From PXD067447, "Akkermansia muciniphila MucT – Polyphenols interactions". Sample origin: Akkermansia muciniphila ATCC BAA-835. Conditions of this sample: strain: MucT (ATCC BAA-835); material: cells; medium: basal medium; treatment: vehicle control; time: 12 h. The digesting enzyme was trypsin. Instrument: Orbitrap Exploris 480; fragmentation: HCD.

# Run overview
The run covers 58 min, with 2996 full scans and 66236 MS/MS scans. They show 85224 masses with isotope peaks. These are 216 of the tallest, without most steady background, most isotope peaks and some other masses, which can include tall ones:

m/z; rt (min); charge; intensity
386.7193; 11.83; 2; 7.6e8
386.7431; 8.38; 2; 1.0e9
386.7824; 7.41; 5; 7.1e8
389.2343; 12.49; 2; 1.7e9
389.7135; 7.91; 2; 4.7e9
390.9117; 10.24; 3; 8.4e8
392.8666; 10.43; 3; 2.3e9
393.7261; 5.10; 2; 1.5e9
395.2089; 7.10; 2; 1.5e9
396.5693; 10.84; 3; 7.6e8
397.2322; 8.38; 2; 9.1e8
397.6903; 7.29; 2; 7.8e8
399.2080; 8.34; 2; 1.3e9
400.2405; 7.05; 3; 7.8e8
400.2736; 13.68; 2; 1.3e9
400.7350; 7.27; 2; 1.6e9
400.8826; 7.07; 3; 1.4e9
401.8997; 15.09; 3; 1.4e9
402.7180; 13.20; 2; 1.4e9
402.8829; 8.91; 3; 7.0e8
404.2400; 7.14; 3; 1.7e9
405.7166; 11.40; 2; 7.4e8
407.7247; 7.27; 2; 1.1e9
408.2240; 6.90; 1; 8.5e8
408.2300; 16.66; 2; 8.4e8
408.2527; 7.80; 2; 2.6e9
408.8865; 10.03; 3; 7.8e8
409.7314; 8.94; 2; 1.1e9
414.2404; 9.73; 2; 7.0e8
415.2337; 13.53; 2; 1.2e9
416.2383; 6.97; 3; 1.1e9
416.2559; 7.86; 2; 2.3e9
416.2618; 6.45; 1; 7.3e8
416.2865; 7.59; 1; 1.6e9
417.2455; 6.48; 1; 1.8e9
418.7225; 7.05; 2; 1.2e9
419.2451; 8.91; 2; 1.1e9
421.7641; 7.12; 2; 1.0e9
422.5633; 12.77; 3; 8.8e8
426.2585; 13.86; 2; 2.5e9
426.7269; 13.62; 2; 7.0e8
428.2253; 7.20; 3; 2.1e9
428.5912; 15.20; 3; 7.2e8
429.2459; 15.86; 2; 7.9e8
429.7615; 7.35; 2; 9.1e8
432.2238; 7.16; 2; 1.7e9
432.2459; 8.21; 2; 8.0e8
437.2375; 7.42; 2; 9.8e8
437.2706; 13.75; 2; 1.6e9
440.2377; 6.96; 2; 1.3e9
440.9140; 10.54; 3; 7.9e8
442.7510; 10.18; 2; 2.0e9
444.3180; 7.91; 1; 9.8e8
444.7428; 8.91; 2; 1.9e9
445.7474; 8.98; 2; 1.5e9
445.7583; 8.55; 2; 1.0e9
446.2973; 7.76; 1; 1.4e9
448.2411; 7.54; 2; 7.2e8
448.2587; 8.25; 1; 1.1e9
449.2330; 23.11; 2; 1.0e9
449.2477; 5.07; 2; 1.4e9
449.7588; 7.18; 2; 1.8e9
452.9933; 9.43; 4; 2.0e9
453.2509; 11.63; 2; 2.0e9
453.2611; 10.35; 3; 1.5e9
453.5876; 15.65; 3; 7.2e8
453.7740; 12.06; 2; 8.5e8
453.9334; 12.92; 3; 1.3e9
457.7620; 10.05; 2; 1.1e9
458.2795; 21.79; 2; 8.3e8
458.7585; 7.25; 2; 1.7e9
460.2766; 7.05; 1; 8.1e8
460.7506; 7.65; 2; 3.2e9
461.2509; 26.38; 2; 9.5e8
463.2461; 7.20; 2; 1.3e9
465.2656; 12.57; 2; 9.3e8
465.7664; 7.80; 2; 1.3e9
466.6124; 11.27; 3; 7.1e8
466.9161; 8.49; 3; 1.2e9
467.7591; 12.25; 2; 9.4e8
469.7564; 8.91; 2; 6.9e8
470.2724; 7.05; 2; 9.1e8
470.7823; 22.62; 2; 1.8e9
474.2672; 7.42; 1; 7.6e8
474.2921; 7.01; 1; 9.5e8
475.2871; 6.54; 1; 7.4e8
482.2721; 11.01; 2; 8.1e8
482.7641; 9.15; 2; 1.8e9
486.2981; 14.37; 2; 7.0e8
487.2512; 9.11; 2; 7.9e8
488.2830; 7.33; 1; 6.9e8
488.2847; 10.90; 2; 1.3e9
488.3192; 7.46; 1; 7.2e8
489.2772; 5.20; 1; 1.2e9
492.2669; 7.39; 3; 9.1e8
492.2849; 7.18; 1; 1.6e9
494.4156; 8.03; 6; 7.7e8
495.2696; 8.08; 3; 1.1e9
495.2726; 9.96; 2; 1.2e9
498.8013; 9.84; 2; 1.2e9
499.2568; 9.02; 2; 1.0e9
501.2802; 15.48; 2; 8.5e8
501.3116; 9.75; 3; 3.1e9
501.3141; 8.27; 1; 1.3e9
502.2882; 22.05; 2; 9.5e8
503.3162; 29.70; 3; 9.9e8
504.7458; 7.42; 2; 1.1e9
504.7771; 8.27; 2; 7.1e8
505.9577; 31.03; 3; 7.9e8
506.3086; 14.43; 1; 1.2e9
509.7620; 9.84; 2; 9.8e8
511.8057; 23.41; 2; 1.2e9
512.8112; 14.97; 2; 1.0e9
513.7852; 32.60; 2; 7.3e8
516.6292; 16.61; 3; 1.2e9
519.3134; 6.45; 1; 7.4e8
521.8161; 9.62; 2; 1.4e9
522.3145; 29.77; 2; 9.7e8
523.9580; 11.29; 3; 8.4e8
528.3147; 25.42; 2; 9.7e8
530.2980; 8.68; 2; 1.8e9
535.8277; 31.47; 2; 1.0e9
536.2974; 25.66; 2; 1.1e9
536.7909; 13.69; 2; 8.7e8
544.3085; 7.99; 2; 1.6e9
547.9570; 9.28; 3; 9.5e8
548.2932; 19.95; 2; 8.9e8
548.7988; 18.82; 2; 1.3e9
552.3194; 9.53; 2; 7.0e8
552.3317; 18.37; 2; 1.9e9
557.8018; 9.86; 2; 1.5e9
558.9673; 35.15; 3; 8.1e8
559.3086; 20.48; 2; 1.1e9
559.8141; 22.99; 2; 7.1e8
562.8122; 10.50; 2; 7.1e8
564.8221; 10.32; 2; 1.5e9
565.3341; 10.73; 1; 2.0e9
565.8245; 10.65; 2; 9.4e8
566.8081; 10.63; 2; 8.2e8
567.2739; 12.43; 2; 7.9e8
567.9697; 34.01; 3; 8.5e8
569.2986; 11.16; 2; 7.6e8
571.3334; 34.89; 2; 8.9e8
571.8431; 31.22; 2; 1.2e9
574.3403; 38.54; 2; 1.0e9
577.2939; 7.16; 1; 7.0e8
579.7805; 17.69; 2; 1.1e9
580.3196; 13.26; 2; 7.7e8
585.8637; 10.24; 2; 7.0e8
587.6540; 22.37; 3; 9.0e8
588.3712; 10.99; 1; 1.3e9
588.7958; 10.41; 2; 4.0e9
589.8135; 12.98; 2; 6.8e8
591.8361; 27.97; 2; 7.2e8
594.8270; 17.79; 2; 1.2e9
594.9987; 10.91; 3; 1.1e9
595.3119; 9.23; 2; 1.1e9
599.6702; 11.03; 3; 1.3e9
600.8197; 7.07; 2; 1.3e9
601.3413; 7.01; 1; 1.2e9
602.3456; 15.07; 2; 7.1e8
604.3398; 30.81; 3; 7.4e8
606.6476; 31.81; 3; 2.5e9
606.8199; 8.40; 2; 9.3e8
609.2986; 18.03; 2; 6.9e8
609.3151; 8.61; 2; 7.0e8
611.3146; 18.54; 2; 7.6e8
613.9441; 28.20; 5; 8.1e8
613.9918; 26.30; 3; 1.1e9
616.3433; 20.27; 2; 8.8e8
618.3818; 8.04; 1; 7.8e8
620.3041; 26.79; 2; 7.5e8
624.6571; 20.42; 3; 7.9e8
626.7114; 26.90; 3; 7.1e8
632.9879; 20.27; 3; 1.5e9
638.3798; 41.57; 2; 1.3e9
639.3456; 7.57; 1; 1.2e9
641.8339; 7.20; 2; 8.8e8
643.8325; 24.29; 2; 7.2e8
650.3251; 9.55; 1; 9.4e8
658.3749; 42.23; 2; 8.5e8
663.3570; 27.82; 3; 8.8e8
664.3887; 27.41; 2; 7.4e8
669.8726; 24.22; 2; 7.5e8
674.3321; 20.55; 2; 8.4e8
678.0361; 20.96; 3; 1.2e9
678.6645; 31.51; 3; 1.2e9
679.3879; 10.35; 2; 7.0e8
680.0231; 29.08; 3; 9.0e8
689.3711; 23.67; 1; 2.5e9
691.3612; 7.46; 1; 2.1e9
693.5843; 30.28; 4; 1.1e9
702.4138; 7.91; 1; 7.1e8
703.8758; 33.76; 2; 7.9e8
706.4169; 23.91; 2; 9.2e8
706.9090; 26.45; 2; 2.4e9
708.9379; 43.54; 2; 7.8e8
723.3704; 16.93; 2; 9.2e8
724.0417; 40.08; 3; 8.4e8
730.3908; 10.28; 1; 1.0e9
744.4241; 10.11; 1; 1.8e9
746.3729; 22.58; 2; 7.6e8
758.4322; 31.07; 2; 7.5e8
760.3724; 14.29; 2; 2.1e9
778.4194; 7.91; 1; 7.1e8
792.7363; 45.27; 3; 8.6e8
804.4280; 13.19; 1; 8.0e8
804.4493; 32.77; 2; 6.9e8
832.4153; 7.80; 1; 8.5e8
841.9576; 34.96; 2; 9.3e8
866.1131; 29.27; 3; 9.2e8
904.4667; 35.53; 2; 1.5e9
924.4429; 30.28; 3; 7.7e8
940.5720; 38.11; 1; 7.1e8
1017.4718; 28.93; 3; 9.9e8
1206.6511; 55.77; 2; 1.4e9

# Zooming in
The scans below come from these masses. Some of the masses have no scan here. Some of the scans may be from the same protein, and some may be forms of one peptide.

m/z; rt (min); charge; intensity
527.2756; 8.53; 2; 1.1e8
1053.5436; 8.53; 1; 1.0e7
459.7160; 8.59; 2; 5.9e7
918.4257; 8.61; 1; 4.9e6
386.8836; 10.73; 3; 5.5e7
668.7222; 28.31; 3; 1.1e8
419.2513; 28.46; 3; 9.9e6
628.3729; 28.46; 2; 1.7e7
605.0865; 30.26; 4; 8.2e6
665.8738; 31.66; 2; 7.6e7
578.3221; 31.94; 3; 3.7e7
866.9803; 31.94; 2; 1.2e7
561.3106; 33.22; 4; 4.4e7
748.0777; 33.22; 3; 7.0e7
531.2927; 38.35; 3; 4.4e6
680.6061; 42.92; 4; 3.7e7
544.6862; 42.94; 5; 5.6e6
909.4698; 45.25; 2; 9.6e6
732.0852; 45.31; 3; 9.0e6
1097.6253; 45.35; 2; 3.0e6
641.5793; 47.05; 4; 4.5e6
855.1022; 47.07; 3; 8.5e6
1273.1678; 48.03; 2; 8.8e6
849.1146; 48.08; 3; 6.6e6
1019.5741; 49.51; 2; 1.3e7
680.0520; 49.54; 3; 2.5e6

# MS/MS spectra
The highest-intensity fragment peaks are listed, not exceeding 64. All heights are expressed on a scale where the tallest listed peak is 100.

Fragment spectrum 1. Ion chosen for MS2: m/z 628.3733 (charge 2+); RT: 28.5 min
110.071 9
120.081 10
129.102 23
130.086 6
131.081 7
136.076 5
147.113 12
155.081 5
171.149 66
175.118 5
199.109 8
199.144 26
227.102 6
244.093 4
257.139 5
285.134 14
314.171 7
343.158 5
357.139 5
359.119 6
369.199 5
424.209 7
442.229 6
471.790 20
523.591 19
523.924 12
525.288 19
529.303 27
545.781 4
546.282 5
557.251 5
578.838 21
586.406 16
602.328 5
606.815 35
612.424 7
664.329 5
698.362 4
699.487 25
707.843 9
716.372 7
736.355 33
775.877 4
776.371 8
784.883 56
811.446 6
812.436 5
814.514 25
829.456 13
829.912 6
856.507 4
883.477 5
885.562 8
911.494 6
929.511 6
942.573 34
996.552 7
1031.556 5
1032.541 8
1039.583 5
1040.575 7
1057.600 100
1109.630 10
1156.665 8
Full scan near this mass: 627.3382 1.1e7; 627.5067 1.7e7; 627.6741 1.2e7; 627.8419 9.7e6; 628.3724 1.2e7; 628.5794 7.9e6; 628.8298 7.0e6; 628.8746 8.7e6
Fragment annotation: 147.113 -> y1 +K, 586.406 -> y5, 699.487 -> y6 +I, 814.514 -> y7 +D, 942.573 -> y9 +GA, 471.790 -> y9^2+, 1057.600 -> y10 +D, 529.303 -> y10^2+, 1156.665 -> y11 +V, 578.838 -> y11^2+, 199.144 -> b2 +VV, 314.171 -> b3 +D, 442.229 -> b5 +GA, 557.251 -> b6 +D, 996.552 -> b10, 1109.630 -> b11 +L, 129.102 -> y1-18, 130.086 -> y1-17, 1039.583 -> y10-18, 1040.575 -> y10-17, 171.149 -> a2, 244.093 -> DGA internal, 359.119 -> DGAD internal
Best match: VVDGADIGRLLK
Reliability: 99%
Source protein: Dihydrolipoamide acetyltransferase component of pyruvate dehydrogenase complex (Amuc_0885, B2UQI3)

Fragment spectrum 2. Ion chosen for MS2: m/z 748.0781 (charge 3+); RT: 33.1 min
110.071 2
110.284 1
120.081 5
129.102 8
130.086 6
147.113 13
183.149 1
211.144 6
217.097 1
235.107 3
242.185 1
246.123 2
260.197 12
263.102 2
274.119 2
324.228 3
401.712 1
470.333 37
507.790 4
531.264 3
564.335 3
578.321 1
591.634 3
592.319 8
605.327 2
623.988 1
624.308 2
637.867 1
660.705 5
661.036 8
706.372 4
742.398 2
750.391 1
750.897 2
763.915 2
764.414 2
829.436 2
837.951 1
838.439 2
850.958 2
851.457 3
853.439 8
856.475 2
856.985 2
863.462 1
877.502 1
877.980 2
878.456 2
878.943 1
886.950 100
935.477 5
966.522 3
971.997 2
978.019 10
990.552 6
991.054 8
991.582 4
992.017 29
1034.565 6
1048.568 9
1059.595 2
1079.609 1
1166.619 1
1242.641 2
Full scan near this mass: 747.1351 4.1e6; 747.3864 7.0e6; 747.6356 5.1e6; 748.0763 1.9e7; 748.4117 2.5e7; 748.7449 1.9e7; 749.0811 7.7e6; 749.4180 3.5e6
Fragment annotation: 147.113 -> y1 +K, 260.197 -> y2 +I, 470.333 -> y4 +PL, 863.462 -> y7 +FMD, 1059.595 -> y9 +PV, 856.475 -> y16^2+, 274.119 -> b2 +SW, 531.264 -> b4 +TR, 592.319 -> b11^2+, 763.915 -> b14^2+ +PVF, 829.436 -> b15^2+ +M, 886.950 -> b16^2+ +D, 935.477 -> b17^2+ +P, 992.017 -> b18^2+ +L, 1048.568 -> b19^2+ +I, 129.102 -> y1-18, 130.086 -> y1-17, 242.185 -> y2-18, 1166.619 -> b11-17, 246.123 -> a2, 742.398 -> precursor-17^3+, 183.149 -> PL-28 internal, 211.144 -> PL internal, 324.228 -> PLI internal, 120.081 -> Imm-F, 764.414 -> b14^2+ isotope
Best match: SWTRPLASAGRPVFMDPLIK
Reliability: 99%
Source protein: Dihydrolipoamide acetyltransferase component of pyruvate dehydrogenase complex (Amuc_0885, B2UQI3)

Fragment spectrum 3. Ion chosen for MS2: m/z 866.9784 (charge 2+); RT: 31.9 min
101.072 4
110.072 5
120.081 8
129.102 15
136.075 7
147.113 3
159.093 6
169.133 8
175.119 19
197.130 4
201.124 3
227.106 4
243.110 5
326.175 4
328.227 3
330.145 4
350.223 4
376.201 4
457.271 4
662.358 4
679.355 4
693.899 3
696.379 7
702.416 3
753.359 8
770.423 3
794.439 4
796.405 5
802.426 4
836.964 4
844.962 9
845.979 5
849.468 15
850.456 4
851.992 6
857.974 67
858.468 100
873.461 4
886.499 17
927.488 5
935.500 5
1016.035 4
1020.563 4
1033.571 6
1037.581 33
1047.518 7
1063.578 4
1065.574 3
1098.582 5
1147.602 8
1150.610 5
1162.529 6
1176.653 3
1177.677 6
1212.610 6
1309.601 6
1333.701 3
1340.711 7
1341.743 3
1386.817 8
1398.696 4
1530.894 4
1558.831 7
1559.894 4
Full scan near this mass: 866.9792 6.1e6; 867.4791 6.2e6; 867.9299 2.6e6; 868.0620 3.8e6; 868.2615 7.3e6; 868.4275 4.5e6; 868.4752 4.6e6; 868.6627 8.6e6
Fragment annotation: 175.119 -> y1 +R, 770.423 -> y6, 1037.581 -> y9 +PGI, 702.416 -> y12^2+ +PLR, 243.110 -> b2 +QN, 330.145 -> b3 +S, 696.379 -> b6 +PLR, 850.456 -> b8 +PG, 1177.677 -> b11 +ITL, 1340.711 -> b12 +Y, 1558.831 -> b14 +FA, 376.201 -> y3-17, 1020.563 -> y9-17, 1176.653 -> y10-17, 693.899 -> y12-17^2+, 794.439 -> y14-17^2+, 679.355 -> b6-17, 662.358 -> b12-17^2+, 101.072 -> a1, 857.974 -> precursor-18^2+, 858.468 -> precursor-17^2+, 328.227 -> ITL internal, 120.081 -> Imm-F, 136.075 -> Imm-Y
Best match: QNSPLRPGITLYFAR
Reliability: 99%
Source protein: Dihydrolipoamide acetyltransferase component of pyruvate dehydrogenase complex (Amuc_0885, B2UQI3)

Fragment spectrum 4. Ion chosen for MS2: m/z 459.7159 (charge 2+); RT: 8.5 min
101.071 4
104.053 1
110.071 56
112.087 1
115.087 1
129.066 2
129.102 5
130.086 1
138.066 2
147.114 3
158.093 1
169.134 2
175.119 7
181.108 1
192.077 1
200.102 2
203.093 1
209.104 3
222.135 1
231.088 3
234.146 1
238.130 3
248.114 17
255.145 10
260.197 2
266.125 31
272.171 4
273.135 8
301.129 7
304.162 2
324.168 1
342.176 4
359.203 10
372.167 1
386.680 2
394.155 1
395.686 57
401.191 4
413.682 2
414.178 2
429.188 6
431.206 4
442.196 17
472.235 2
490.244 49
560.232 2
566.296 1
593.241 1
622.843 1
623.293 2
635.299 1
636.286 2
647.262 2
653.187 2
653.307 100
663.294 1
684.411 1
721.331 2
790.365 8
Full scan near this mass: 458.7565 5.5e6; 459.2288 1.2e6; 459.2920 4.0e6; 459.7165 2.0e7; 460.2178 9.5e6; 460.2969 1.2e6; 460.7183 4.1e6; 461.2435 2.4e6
Fragment annotation: 175.119 -> y1 +R, 272.171 -> y2 +P, 359.203 -> y3 +S, 490.244 -> y4 +M, 653.307 -> y5 +Y, 790.365 -> y6 +H, 395.686 -> y6^2+, 431.206 -> y7^2+ +A, 129.066 -> b2 +GA, 266.125 -> b3 +H, 429.188 -> b4 +Y, 560.232 -> b5 +M, 647.262 -> b6 +S, 158.093 -> y1-17, 255.145 -> y2-17, 342.176 -> y3-17, 472.235 -> y4-18, 635.299 -> y5-18, 636.286 -> y5-17, 386.680 -> y6-18^2+, 248.114 -> b3-18, 101.071 -> a2, 238.130 -> a3, 401.191 -> a4, 181.108 -> AH-28 internal, 209.104 -> AH internal, 273.135 -> HY-28 internal, 301.129 -> HY internal, 372.167 -> AHY internal, 104.053 -> Imm-M, 110.071 -> Imm-H, 112.087 -> Imm-R-17
Best match: GAHYMSPR
Reliability: 99%
Source protein: Dihydrolipoamide acetyltransferase component of pyruvate dehydrogenase complex (Amuc_0885, B2UQI3)

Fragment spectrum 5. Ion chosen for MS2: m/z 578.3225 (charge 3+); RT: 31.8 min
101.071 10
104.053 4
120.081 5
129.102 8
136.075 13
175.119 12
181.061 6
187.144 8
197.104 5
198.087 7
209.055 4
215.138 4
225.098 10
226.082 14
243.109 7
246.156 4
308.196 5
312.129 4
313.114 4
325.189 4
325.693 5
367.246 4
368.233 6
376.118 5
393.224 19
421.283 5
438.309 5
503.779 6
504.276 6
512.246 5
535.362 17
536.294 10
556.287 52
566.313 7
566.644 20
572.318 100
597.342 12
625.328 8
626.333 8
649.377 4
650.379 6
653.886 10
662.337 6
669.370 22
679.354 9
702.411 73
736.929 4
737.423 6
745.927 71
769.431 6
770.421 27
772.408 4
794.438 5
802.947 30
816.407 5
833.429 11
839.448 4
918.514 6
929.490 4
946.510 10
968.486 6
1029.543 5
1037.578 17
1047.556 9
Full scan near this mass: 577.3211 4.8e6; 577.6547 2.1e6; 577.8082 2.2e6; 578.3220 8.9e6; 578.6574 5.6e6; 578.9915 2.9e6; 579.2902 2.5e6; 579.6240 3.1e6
Same neutral mass as scan 3, at another charge and at about the same time. Recurring here: scan 3's b2, y1, y6, y9 and y12^2+.
Fragment annotation: 175.119 -> y1 +R, 246.156 -> y2 +A, 393.224 -> y3 +F, 556.287 -> y4 +Y, 669.370 -> y5 +L, 770.421 -> y6 +T, 1037.578 -> y9 +PGI, 597.342 -> y10^2+ +R, 653.886 -> y11^2+ +L, 702.411 -> y12^2+ +P, 745.927 -> y13^2+ +S, 802.947 -> y14^2+ +N, 243.109 -> b2 +QN, 736.929 -> y13-18^2+, 794.438 -> y14-17^2+, 225.098 -> b2-18, 226.082 -> b2-17, 312.129 -> b3-18, 313.114 -> b3-17, 679.354 -> b6-17, 833.429 -> b8-17, 946.510 -> b9-17, 1047.556 -> b10-17, 101.071 -> a1, 572.318 -> precursor-18^3+, 187.144 -> IT-28 internal, 215.138 -> IT internal, 367.246 -> PLR internal, 120.081 -> Imm-F, 136.075 -> Imm-Y
Best match: QNSPLRPGITLYFAR
Reliability: 99%
Source protein: Dihydrolipoamide acetyltransferase component of pyruvate dehydrogenase complex (Amuc_0885, B2UQI3)

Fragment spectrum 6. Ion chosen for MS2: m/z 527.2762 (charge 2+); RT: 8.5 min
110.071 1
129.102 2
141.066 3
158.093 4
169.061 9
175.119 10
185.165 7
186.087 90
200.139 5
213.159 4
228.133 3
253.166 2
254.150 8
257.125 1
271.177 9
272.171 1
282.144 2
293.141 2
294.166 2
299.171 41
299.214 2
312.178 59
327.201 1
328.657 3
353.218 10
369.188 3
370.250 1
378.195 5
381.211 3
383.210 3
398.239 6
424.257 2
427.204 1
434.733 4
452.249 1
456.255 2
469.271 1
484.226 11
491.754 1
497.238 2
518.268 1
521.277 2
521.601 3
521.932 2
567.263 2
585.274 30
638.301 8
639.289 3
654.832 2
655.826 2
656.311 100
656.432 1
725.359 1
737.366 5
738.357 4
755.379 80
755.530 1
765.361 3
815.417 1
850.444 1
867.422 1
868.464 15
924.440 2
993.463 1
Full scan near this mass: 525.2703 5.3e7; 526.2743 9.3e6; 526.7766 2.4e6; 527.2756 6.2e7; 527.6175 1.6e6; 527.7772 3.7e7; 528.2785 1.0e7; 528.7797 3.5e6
Fragment annotation: 175.119 -> y1 +R, 312.178 -> y2 +H, 427.204 -> y3 +D, 484.226 -> y4 +G, 585.274 -> y5 +T, 293.141 -> y5^2+, 656.311 -> y6 +A, 328.657 -> y6^2+, 755.379 -> y7 +V, 378.195 -> y7^2+, 868.464 -> y8 +I, 434.733 -> y8^2+, 491.754 -> y9^2+ +N, 186.087 -> b2 +AN, 299.171 -> b3 +I, 398.239 -> b4 +V, 294.166 -> y2-18, 567.263 -> y5-18, 638.301 -> y6-18, 639.289 -> y6-17, 737.366 -> y7-18, 738.357 -> y7-17, 369.188 -> y7-18^2+, 850.444 -> y8-18, 169.061 -> b2-17, 282.144 -> b3-17, 381.211 -> b4-17, 452.249 -> b5-17, 158.093 -> a2, 271.177 -> a3, 518.268 -> precursor-18^2+, 185.165 -> IV-28 internal, 200.139 -> NI-28 internal, 213.159 -> IV internal, 228.133 -> NI internal, 327.201 -> NIV internal, 110.071 -> Imm-H
Best match: ANIVATGDHR
Reliability: 99%
Source protein: Dihydrolipoamide acetyltransferase component of pyruvate dehydrogenase complex (Amuc_0885, B2UQI3)

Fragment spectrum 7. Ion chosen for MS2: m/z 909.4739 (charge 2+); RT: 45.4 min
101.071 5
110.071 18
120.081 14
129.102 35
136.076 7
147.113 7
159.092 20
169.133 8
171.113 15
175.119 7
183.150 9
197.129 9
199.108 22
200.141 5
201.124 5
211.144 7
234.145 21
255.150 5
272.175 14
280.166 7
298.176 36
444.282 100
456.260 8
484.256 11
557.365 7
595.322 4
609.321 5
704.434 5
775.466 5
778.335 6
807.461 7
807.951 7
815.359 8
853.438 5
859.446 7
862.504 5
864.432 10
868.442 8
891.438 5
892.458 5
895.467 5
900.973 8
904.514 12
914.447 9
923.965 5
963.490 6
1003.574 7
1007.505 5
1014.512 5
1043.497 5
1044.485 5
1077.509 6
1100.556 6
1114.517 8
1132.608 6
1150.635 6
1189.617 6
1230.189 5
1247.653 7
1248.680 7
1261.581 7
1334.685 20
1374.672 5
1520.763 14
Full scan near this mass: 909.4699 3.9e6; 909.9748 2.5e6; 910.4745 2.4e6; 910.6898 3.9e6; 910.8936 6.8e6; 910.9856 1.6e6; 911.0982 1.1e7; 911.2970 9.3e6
Fragment annotation: 147.113 -> y1 +K, 234.145 -> y2 +S, 444.282 -> y4 +PI, 557.365 -> y5 +I, 704.434 -> y6 +F, 775.466 -> y7 +A, 904.514 -> y8 +E, 1003.574 -> y9 +V, 1247.653 -> y11 +DE, 1334.685 -> y12 +S, 1520.763 -> y13 +W, 199.108 -> b2 +TP, 298.176 -> b3 +V, 484.256 -> b4 +W, 815.359 -> b7 +SDE, 1261.581 -> b11, 129.102 -> y1-18, 280.166 -> b3-18, 171.113 -> a2, 456.260 -> a4, 169.133 -> PV-28 internal, 183.150 -> IP-28 internal, 197.129 -> PV internal, 201.124 -> IS internal, 211.144 -> IP internal, 120.081 -> Imm-F, 159.092 -> Imm-W
Best match: TPVWSDEVEAFIPISK
Reliability: 99%
Source protein: Dihydrolipoamide acetyltransferase component of pyruvate dehydrogenase complex (Amuc_0885, B2UQI3)

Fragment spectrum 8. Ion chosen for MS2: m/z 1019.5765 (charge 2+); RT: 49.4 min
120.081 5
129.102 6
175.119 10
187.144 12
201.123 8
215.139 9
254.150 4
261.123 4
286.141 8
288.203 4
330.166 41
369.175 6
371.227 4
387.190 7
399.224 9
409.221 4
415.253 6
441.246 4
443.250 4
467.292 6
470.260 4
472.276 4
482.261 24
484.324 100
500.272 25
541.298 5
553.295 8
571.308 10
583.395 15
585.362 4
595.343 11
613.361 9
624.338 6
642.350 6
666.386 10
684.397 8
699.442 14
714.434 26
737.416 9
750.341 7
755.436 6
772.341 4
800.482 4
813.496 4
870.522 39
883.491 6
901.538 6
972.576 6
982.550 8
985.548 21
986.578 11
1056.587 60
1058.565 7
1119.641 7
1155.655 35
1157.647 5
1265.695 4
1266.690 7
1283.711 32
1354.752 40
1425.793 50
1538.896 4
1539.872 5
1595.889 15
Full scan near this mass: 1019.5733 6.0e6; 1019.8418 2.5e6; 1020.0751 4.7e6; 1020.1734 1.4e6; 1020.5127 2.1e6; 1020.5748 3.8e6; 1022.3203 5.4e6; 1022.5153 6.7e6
Fragment annotation: 175.119 -> y1 +R, 288.203 -> y2 +L, 484.324 -> y4 +PV, 583.395 -> y5 +V, 714.434 -> y6 +M, 813.496 -> y7 +V, 870.522 -> y8 +G, 985.548 -> y9 +D, 1056.587 -> y10 +A, 1155.655 -> y11 +V, 1283.711 -> y12 +Q, 1354.752 -> y13 +A, 1425.793 -> y14 +A, 1595.889 -> y16 +GI, 215.139 -> b2 +TI, 330.166 -> b3 +D, 443.250 -> b4 +I, 500.272 -> b5 +G, 613.361 -> b6 +I, 684.397 -> b7 +A, 755.436 -> b8 +A, 883.491 -> b9 +Q, 982.550 -> b10 +V, 467.292 -> y4-17, 1265.695 -> y12-18, 1266.690 -> y12-17, 482.261 -> b5-18, 595.343 -> b6-18, 666.386 -> b7-18, 737.416 -> b8-18, 187.144 -> a2, 415.253 -> a4, 472.276 -> a5, 585.362 -> a6, 286.141 -> DIG internal, 399.224 -> IDIG internal
Best match: TIDIGIAAQVADGVMVPVLR
Reliability: 99%
Source protein: Dihydrolipoamide acetyltransferase component of pyruvate dehydrogenase complex (Amuc_0885, B2UQI3)

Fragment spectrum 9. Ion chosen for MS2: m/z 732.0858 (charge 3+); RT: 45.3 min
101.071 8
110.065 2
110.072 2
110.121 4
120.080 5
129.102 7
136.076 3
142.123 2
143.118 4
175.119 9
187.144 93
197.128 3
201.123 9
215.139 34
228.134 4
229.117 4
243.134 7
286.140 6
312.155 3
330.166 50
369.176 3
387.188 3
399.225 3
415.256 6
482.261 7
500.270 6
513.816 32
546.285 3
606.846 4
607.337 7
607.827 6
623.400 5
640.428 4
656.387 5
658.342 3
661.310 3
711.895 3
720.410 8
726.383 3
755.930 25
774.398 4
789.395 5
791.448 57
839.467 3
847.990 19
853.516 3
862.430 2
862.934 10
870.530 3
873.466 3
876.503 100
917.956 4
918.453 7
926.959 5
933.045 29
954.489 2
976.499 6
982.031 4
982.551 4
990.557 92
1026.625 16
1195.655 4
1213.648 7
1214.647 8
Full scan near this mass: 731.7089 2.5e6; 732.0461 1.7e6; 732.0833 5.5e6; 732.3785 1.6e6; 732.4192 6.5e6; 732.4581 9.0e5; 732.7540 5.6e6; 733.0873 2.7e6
Compared with scan 8, this peptide measures about 156.10 Da heavier. The peaks in common include that scan's b2, b3, b5, b10 and y1. Moved by the same mass: scan 8's y4 to 640.428 (y5 here), y6 to 870.530 (y7 here), y8 to 1026.625 (y9 here).
Fragment annotation: 175.119 -> y1 +R, 640.428 -> y5, 870.530 -> y7 +MV, 1026.625 -> y9 +GV, 513.816 -> y9^2+, 606.846 -> y11^2+ +AD, 656.387 -> y12^2+ +V, 720.410 -> y13^2+ +Q, 755.930 -> y14^2+ +A, 791.448 -> y15^2+ +A, 847.990 -> y16^2+ +I, 876.503 -> y17^2+ +G, 933.045 -> y18^2+ +I, 990.557 -> y19^2+ +D, 215.139 -> b2 +TI, 330.166 -> b3 +D, 500.270 -> b5 +IG, 982.551 -> b10, 623.400 -> y5-17, 853.516 -> y7-17, 1195.655 -> y11-17, 711.895 -> y13-17^2+, 197.128 -> b2-18, 312.155 -> b3-18, 482.261 -> b5-18, 187.144 -> a2, 201.123 -> ID-28 internal, 228.134 -> QV internal, 229.117 -> ID internal, 286.140 -> DIG internal, 399.225 -> IDIG internal, 101.071 -> Imm-Q
Best match: TIDIGIAAQVADGVMVPVLRR
Reliability: 99%
Source protein: Dihydrolipoamide acetyltransferase component of pyruvate dehydrogenase complex (Amuc_0885, B2UQI3)

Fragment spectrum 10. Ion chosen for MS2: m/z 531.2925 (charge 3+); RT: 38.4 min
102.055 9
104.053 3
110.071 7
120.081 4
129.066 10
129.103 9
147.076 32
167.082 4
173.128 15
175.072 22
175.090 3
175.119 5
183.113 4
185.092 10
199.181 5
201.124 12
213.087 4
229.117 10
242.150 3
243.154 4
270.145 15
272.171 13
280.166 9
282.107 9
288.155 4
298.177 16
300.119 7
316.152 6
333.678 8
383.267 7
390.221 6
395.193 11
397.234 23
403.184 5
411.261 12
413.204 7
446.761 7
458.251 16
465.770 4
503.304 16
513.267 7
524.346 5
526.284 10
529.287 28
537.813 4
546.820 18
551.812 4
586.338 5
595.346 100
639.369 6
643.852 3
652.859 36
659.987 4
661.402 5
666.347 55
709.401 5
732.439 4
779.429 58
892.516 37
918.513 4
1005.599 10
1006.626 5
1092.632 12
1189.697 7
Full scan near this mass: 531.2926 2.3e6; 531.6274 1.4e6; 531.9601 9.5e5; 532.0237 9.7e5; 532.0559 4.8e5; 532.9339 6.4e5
Fragment annotation: 175.119 -> y1 +R, 272.171 -> y2 +P, 458.251 -> y3 +W, 529.287 -> y4 +A, 666.347 -> y5 +H, 333.678 -> y5^2+, 779.429 -> y6 +L, 390.221 -> y6^2+, 892.516 -> y7 +I, 446.761 -> y7^2+, 1005.599 -> y8 +L, 503.304 -> y8^2+, 1092.632 -> y9 +S, 546.820 -> y9^2+, 595.346 -> y10^2+ +P, 652.859 -> y11^2+ +D, 709.401 -> y12^2+ +I, 175.072 -> b2 +SS, 288.155 -> b3 +I, 403.184 -> b4 +D, 537.813 -> y9-18^2+, 586.338 -> y10-18^2+, 643.852 -> y11-18^2+, 270.145 -> b3-18, 147.076 -> a2, 167.082 -> PS-18 internal, 173.128 -> SI-28 internal, 183.113 -> SI-18 internal, 185.092 -> PS internal, 201.124 -> SI internal, 213.087 -> DP internal, 229.117 -> ID internal, 280.166 -> PSL-18 internal, 282.107 -> DPS-18 internal, 298.177 -> PSL internal, 300.119 -> DPS internal, 316.152 -> SID internal, 411.261 -> PSLI internal, 413.204 -> SIDP internal, 524.346 -> PSLIL internal, 661.402 -> PSLILH internal, 110.071 -> Imm-H
Best match: SSIDPSLILHAWPR
Reliability: 99%
Source protein: Putative substrate-binding protein of aliphatic sulfonate ABC transporter (Amuc_1297, B2URN6)

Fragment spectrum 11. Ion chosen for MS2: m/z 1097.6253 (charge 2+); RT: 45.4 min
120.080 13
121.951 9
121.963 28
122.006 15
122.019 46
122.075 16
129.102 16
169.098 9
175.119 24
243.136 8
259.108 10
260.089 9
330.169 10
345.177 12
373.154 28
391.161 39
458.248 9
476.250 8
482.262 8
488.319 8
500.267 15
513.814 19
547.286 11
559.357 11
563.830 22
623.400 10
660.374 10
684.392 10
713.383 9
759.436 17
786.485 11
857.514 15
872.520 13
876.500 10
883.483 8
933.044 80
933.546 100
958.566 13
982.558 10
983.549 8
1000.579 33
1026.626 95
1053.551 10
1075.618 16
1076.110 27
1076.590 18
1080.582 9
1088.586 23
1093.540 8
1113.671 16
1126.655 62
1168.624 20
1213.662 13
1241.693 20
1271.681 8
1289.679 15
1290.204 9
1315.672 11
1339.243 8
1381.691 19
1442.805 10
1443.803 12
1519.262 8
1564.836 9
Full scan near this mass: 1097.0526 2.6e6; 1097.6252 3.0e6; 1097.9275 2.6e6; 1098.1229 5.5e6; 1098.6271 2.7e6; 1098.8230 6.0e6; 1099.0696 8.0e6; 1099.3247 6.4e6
The same neutral mass as scan 9, at another charge and at about the same time. Shared peaks include scan 9's b3, b5, b10, y1, y9, y17^2+ and y18^2+.
Fragment annotation: 175.119 -> y1 +R, 1026.626 -> y9, 876.500 -> y17^2+, 933.044 -> y18^2+ +I, 330.169 -> b3 +TID, 500.267 -> b5 +IG, 684.392 -> b7 +IA, 883.483 -> b9 +AQ, 982.558 -> b10 +V, 1168.624 -> b12 +AD, 623.400 -> y5-17, 482.262 -> b5-18, 933.546 -> y18^2+ isotope
Best match: TIDIGIAAQVADGVMVPVLRR
Reliability: 90%
Source protein: Dihydrolipoamide acetyltransferase component of pyruvate dehydrogenase complex (Amuc_0885, B2UQI3)

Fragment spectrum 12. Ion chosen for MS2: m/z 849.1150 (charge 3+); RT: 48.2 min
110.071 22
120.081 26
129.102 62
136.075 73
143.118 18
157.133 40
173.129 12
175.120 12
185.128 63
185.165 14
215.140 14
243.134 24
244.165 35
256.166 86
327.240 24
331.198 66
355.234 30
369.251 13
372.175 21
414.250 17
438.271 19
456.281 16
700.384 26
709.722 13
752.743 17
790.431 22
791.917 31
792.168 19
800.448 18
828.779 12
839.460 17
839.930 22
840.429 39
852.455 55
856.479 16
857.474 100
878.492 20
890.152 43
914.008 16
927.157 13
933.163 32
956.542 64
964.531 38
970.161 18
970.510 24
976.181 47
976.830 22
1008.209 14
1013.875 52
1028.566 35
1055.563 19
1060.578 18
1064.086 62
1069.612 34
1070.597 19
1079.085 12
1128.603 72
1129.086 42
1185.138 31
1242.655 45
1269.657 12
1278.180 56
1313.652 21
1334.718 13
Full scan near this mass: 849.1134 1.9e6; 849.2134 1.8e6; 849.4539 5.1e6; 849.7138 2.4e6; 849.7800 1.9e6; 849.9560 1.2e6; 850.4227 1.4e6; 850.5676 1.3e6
Fragment annotation: 244.165 -> y2 +PK, 331.198 -> y3 +S, 800.448 -> y7, 857.474 -> y8 +G, 956.542 -> y9 +V, 185.128 -> b2 +AL, 256.166 -> b3 +A, 369.251 -> b4 +L, 456.281 -> b5 +S, 856.479 -> b9, 1313.652 -> b14, 129.102 -> y1-18, 839.460 -> y8-18, 438.271 -> b5-18, 157.133 -> a2, 136.075 -> Imm-Y
Best match: ALALSLAESPECAGYLVGENILSPK
Reliability: 99%
Source protein: Dihydrolipoamide acetyltransferase component of pyruvate dehydrogenase complex (Amuc_0885, B2UQI3)

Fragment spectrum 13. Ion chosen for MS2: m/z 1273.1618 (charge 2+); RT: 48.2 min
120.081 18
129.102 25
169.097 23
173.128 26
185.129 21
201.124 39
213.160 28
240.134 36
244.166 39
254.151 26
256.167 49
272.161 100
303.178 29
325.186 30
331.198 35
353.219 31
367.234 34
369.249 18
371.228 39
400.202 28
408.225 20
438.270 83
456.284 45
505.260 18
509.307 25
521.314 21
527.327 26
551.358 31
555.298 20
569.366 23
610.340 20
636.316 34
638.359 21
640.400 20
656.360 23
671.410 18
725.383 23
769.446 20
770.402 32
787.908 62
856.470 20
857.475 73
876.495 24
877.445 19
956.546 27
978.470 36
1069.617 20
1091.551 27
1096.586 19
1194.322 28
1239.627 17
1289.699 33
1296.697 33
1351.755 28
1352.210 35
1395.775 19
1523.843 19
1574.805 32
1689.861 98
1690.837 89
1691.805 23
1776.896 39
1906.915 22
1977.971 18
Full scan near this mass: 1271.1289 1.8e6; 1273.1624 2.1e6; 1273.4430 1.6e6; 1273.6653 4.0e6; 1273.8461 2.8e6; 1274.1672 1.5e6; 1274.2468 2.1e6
The same neutral mass as scan 12, at another charge and at about the same time. Shared peaks include that scan's b3, b4, b5, b9, y2, y3, y8 and y9.
Fragment annotation: 244.166 -> y2 +PK, 331.198 -> y3 +S, 671.410 -> y6 +NIL, 857.475 -> y8 +GE, 956.546 -> y9 +V, 1069.617 -> y10 +L, 1289.699 -> y12 +GY, 1689.861 -> y16, 1776.896 -> y17 +S, 185.129 -> b2 +AL, 256.167 -> b3 +A, 369.249 -> b4 +L, 456.284 -> b5 +S, 569.366 -> b6 +L, 640.400 -> b7 +A, 769.446 -> b8 +E, 856.470 -> b9 +S, 129.102 -> y1-18, 1574.805 -> y15-18, 787.908 -> y15-18^2+, 438.270 -> b5-18, 551.358 -> b6-18, 254.151 -> ALS-18 internal, 272.161 -> ALS internal
Best match: ALALSLAESPECAGYLVGENILSPK
Reliability: 99%
Source protein: Dihydrolipoamide acetyltransferase component of pyruvate dehydrogenase complex (Amuc_0885, B2UQI3)

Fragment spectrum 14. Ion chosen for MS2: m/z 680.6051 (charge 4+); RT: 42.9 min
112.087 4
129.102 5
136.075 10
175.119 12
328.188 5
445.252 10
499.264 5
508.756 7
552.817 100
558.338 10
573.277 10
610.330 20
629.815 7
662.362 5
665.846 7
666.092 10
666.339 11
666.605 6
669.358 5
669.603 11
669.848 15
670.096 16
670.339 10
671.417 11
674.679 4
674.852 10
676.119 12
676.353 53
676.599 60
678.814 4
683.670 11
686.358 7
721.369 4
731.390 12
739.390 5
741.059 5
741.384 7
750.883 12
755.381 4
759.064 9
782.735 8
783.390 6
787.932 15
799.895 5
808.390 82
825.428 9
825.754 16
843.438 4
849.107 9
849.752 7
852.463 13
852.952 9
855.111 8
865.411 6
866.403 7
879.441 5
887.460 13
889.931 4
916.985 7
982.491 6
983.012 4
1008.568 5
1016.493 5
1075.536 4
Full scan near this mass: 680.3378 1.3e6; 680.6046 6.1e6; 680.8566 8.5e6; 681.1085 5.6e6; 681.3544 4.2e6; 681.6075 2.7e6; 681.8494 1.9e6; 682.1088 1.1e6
Fragment annotation: 175.119 -> y1 +R, 445.252 -> y4 +AQA, 558.338 -> y5 +I, 671.417 -> y6 +L, 552.817 -> y9^2+ +YNR, 610.330 -> y10^2+ +D, 674.852 -> y11^2+ +E, 731.390 -> y12^2+ +L, 787.932 -> y13^2+ +L, 852.463 -> y14^2+ +E, 916.985 -> y15^2+ +E, 982.491 -> y16^2+ +M, 741.059 -> y18^3+ +RT, 855.111 -> y21^3+ +VNE, 499.264 -> b4, 328.188 -> b5^2+ +R, 887.460 -> b7 +TM, 1016.493 -> b8 +E, 508.756 -> b8^2+, 573.277 -> b9^2+ +E, 629.815 -> b10^2+ +L, 686.358 -> b11^2+ +L, 750.883 -> b12^2+ +E, 808.390 -> b13^2+ +D, 889.931 -> b14^2+ +Y, 683.670 -> b16^3+ +NR, 721.369 -> b17^3+ +L, 759.064 -> b18^3+ +I, 782.735 -> b19^3+ +A, 825.428 -> b20^3+ +Q, 849.107 -> b21^3+ +A, 665.846 -> y11-18^2+, 666.339 -> y11-17^2+, 843.438 -> y14-18^2+, 739.390 -> b6-17, 676.353 -> precursor-17^4+, 112.087 -> Imm-R-17, 136.075 -> Imm-Y, 676.599 -> precursor-17^4+ isotope
Best match: RVNERTMEELLEDYNRLIAQAR
Reliability: 99%
Source protein: Dihydrolipoamide acetyltransferase component of pyruvate dehydrogenase complex (Amuc_0885, B2UQI3)

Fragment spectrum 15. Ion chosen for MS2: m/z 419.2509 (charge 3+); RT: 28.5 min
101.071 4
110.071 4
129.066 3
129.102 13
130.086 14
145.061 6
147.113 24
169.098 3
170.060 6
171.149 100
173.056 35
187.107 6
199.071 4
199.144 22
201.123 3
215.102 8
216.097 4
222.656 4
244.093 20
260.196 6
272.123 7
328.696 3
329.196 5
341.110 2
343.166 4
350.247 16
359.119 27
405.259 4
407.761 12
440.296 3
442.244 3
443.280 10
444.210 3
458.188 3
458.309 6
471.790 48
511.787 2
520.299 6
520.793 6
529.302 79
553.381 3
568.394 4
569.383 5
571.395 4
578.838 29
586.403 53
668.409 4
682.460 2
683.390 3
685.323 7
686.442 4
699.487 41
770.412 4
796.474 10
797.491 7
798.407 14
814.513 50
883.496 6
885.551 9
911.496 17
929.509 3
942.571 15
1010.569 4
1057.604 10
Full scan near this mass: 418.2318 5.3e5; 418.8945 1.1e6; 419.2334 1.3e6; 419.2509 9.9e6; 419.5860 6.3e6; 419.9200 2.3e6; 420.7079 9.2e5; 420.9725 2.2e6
The same neutral mass as scan 1, in a different charge state and at about the same time. Shared peaks include that scan's y5, y6, y7, y9, y9^2+, y10, y10^2+ and y11^2+.
Fragment annotation: 147.113 -> y1 +K, 260.196 -> y2 +L, 586.403 -> y5 +GRL, 699.487 -> y6 +I, 350.247 -> y6^2+, 814.513 -> y7 +D, 407.761 -> y7^2+, 885.551 -> y8 +A, 443.280 -> y8^2+, 942.571 -> y9 +G, 471.790 -> y9^2+, 1057.604 -> y10 +D, 529.302 -> y10^2+, 578.838 -> y11^2+ +V, 199.144 -> b2 +VV, 129.102 -> y1-18, 130.086 -> y1-17, 682.460 -> y6-17, 797.491 -> y7-17, 520.299 -> y10-18^2+, 520.793 -> y10-17^2+, 171.149 -> a2, 101.071 -> GA-28 internal, 129.066 -> GA internal, 145.061 -> DG-28 internal, 173.056 -> DG internal, 187.107 -> VD-28 internal, 215.102 -> VD internal, 244.093 -> DGA internal, 272.123 -> VDG internal, 359.119 -> DGAD internal, 440.296 -> IGRL internal
Best match: VVDGADIGRLLK
Reliability: 99%
Source protein: Dihydrolipoamide acetyltransferase component of pyruvate dehydrogenase complex (Amuc_0885, B2UQI3)

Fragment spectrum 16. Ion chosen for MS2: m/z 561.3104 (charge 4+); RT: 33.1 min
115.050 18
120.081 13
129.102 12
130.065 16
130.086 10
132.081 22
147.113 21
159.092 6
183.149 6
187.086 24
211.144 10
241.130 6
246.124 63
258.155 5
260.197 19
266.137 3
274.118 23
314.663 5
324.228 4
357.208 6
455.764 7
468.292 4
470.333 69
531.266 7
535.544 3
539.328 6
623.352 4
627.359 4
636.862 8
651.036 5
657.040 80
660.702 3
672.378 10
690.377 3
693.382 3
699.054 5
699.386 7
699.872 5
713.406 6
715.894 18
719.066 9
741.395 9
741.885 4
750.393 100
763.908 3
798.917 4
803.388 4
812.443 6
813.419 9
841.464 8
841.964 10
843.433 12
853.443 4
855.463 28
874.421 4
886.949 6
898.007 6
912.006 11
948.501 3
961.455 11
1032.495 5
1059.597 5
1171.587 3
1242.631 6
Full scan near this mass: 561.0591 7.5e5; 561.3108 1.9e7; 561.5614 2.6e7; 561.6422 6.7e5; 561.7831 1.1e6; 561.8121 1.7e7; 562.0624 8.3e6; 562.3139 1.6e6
The same neutral mass as scan 2, at another charge and at about the same time. The peaks in common include scan 2's b2, b4, b14^2+, b16^2+, y1, y2, y4 and y9.
Fragment annotation: 147.113 -> y1 +K, 260.197 -> y2 +I, 470.333 -> y4 +PL, 1059.597 -> y9, 636.862 -> y11^2+ +GR, 672.378 -> y12^2+ +A, 715.894 -> y13^2+ +S, 623.352 -> y17^3+, 657.040 -> y18^3+ +T, 719.066 -> y19^3+ +W, 274.118 -> b2 +SW, 531.266 -> b4 +TR, 266.137 -> b4^2+, 314.663 -> b5^2+ +P, 741.395 -> b6 +L, 812.443 -> b7 +A, 690.377 -> b13^2+, 763.908 -> b14^2+ +F, 886.949 -> b16^2+ +MD, 129.102 -> y1-18, 130.086 -> y1-17, 246.124 -> a2, 713.406 -> a6, 183.149 -> PL-28 internal, 211.144 -> PL internal, 258.155 -> TR internal, 324.228 -> PLI internal, 468.292 -> TRPL internal, 120.081 -> Imm-F, 159.092 -> Imm-W
Best match: SWTRPLASAGRPVFMDPLIK
Reliability: 99%
Source protein: Dihydrolipoamide acetyltransferase component of pyruvate dehydrogenase complex (Amuc_0885, B2UQI3)

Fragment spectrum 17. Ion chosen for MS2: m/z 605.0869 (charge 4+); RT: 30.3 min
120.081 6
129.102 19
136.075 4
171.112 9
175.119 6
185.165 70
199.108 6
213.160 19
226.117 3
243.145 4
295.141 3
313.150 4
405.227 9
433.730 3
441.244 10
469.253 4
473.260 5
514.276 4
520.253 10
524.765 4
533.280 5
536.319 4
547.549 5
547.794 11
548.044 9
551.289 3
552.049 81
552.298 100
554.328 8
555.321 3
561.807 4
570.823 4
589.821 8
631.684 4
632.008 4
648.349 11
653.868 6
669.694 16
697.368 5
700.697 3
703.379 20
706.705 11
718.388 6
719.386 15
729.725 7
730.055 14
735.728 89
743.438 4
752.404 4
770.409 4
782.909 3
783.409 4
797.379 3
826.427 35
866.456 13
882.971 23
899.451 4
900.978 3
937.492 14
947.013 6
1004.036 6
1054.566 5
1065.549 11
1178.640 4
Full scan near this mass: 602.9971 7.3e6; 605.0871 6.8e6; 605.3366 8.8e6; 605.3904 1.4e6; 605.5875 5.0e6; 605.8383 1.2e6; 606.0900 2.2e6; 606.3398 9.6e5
Fragment annotation: 175.119 -> y1 +R, 405.227 -> y3 +MV, 520.253 -> y4 +D, 648.349 -> y5 +K, 719.386 -> y6 +A, 866.456 -> y7 +F, 433.730 -> y7^2+, 937.492 -> y8 +A, 469.253 -> y8^2+, 1065.549 -> y9 +Q, 533.280 -> y9^2+, 1178.640 -> y10 +L, 589.821 -> y10^2+, 653.868 -> y11^2+ +K, 718.388 -> y12^2+ +E, 782.909 -> y13^2+ +E, 826.427 -> y14^2+ +S, 551.289 -> y14^3+, 882.971 -> y15^2+ +I, 947.013 -> y16^2+ +K, 631.684 -> y16^3+, 1004.036 -> y17^2+ +N, 669.694 -> y17^3+, 1054.566 -> y18^2+ +T, 703.379 -> y18^3+, 735.728 -> y19^3+ +P, 552.049 -> y19^4+, 213.160 -> b2 +LV, 524.765 -> y9-17^2+, 547.794 -> b10-17^2+, 185.165 -> a2, 171.112 -> PT-28 internal, 199.108 -> PT internal, 243.145 -> NK internal, 295.141 -> PTN-18 internal, 313.150 -> PTN internal, 441.244 -> PTNK internal, 554.328 -> PTNKI internal, 120.081 -> Imm-F, 552.298 -> y19^4+ isotope, 783.409 -> y13^2+ isotope
Best match: LVPTNKISEEKLQAFAKDMVR
Reliability: 99%
Source protein: Putative substrate-binding protein of aliphatic sulfonate ABC transporter (Amuc_1297, B2URN6)

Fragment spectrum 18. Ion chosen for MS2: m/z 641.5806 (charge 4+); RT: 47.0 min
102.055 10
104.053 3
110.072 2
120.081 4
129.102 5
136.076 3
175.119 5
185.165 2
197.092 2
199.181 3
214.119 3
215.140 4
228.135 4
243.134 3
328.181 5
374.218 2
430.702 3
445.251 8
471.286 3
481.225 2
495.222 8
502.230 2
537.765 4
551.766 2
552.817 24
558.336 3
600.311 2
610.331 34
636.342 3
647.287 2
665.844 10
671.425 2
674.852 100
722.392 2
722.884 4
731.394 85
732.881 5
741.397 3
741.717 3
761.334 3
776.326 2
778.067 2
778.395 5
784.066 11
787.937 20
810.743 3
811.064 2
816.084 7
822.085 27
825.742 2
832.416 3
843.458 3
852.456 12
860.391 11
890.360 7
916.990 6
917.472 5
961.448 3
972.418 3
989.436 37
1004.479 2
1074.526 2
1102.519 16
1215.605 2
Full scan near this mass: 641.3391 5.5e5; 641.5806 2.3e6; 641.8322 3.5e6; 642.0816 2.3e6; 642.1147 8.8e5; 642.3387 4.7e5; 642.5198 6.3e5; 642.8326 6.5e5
Against scan 14, the neutral mass is about 156.10 Da lighter. The peaks in common include scan 14's y5, y6, y9^2+, y10^2+, y11^2+, y12^2+, y13^2+ and y14^2+. Shifted by that mass, divided by the ion's charge: scan 14's b8 to 860.391 (b7 here), b8^2+ to 430.702 (b7^2+ here), b9^2+ to 495.222 (b8^2+ here), b10^2+ to 551.766 (b9^2+ here).
Fragment annotation: 175.119 -> y1 +R, 374.218 -> y3 +QA, 445.251 -> y4 +A, 558.336 -> y5 +I, 671.425 -> y6 +L, 471.286 -> y8^2+ +NR, 552.817 -> y9^2+ +Y, 610.331 -> y10^2+ +D, 674.852 -> y11^2+ +E, 731.394 -> y12^2+ +L, 787.937 -> y13^2+ +L, 852.456 -> y14^2+ +E, 784.066 -> y19^3+, 822.085 -> y20^3+ +N, 214.119 -> b2 +VN, 600.311 -> b5 +ERT, 860.391 -> b7 +ME, 430.702 -> b7^2+, 989.436 -> b8 +E, 495.222 -> b8^2+, 1102.519 -> b9 +L, 551.766 -> b9^2+, 1215.605 -> b10 +L, 665.844 -> y11-18^2+, 722.392 -> y12-18^2+, 722.884 -> y12-17^2+, 843.458 -> y14-18^2+, 197.092 -> b2-17, 972.418 -> b8-17, 1074.526 -> a9, 215.140 -> EL-28 internal, 243.134 -> EL internal, 102.055 -> Imm-E, 104.053 -> Imm-M, 136.076 -> Imm-Y
Best match: VNERTMEELLEDYNRLIAQAR
Reliability: 99%
Source protein: Dihydrolipoamide acetyltransferase component of pyruvate dehydrogenase complex (Amuc_0885, B2UQI3)

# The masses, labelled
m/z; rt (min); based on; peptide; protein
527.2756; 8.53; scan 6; ANIVATGDHR; Dihydrolipoamide acetyltransferase component of pyruvate dehydrogenase complex (B2UQI3)
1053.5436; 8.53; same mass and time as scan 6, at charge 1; ANIVATGDHR; Dihydrolipoamide acetyltransferase component of pyruvate dehydrogenase complex (B2UQI3)
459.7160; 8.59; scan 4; GAHYMSPR; Dihydrolipoamide acetyltransferase component of pyruvate dehydrogenase complex (B2UQI3)
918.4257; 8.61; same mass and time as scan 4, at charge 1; GAHYMSPR; Dihydrolipoamide acetyltransferase component of pyruvate dehydrogenase complex (B2UQI3)
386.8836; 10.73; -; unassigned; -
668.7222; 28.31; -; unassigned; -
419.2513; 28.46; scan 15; VVDGADIGRLLK; Dihydrolipoamide acetyltransferase component of pyruvate dehydrogenase complex (B2UQI3)
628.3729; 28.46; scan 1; VVDGADIGRLLK; Dihydrolipoamide acetyltransferase component of pyruvate dehydrogenase complex (B2UQI3)
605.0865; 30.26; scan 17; LVPTNKISEEKLQAFAKDMVR; Putative substrate-binding protein of aliphatic sulfonate ABC transporter (B2URN6)
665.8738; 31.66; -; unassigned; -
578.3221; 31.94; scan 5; QNSPLRPGITLYFAR; Dihydrolipoamide acetyltransferase component of pyruvate dehydrogenase complex (B2UQI3)
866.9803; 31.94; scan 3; QNSPLRPGITLYFAR; Dihydrolipoamide acetyltransferase component of pyruvate dehydrogenase complex (B2UQI3)
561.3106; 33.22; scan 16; SWTRPLASAGRPVFMDPLIK; Dihydrolipoamide acetyltransferase component of pyruvate dehydrogenase complex (B2UQI3)
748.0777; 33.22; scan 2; SWTRPLASAGRPVFMDPLIK; Dihydrolipoamide acetyltransferase component of pyruvate dehydrogenase complex (B2UQI3)
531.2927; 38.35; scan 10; SSIDPSLILHAWPR; Putative substrate-binding protein of aliphatic sulfonate ABC transporter (B2URN6)
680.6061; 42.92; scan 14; RVNERTMEELLEDYNRLIAQAR; Dihydrolipoamide acetyltransferase component of pyruvate dehydrogenase complex (B2UQI3)
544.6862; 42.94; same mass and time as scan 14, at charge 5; RVNERTMEELLEDYNRLIAQAR; Dihydrolipoamide acetyltransferase component of pyruvate dehydrogenase complex (B2UQI3)
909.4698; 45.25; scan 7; TPVWSDEVEAFIPISK; Dihydrolipoamide acetyltransferase component of pyruvate dehydrogenase complex (B2UQI3)
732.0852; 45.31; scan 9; TIDIGIAAQVADGVMVPVLRR; Dihydrolipoamide acetyltransferase component of pyruvate dehydrogenase complex (B2UQI3)
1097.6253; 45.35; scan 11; TIDIGIAAQVADGVMVPVLRR; Dihydrolipoamide acetyltransferase component of pyruvate dehydrogenase complex (B2UQI3)
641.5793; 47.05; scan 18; VNERTMEELLEDYNRLIAQAR; Dihydrolipoamide acetyltransferase component of pyruvate dehydrogenase complex (B2UQI3)
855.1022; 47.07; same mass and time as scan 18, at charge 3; VNERTMEELLEDYNRLIAQAR; Dihydrolipoamide acetyltransferase component of pyruvate dehydrogenase complex (B2UQI3)
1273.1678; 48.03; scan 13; ALALSLAESPECAGYLVGENILSPK; Dihydrolipoamide acetyltransferase component of pyruvate dehydrogenase complex (B2UQI3)
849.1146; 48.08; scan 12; ALALSLAESPECAGYLVGENILSPK; Dihydrolipoamide acetyltransferase component of pyruvate dehydrogenase complex (B2UQI3)
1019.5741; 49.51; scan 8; TIDIGIAAQVADGVMVPVLR; Dihydrolipoamide acetyltransferase component of pyruvate dehydrogenase complex (B2UQI3)
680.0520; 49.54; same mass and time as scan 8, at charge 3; TIDIGIAAQVADGVMVPVLR; Dihydrolipoamide acetyltransferase component of pyruvate dehydrogenase complex (B2UQI3)

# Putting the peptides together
- Scans 1, 2, 3, 4, 5, 6, 7, 8, 9, 11, 12, 13, 14, 15, 16 and 18: 11 peptides of Dihydrolipoamide acetyltransferase component of pyruvate dehydrogenase complex (Amuc_0885, B2UQI3). These scans cover residues 157-164, 225-244, 247-328 and 375-412 of its 424 residues.
- Scans 10 and 17: 2 peptides of Putative substrate-binding protein of aliphatic sulfonate ABC transporter (Amuc_1297, B2URN6). These scans cover residues 299-333 of its 357 residues.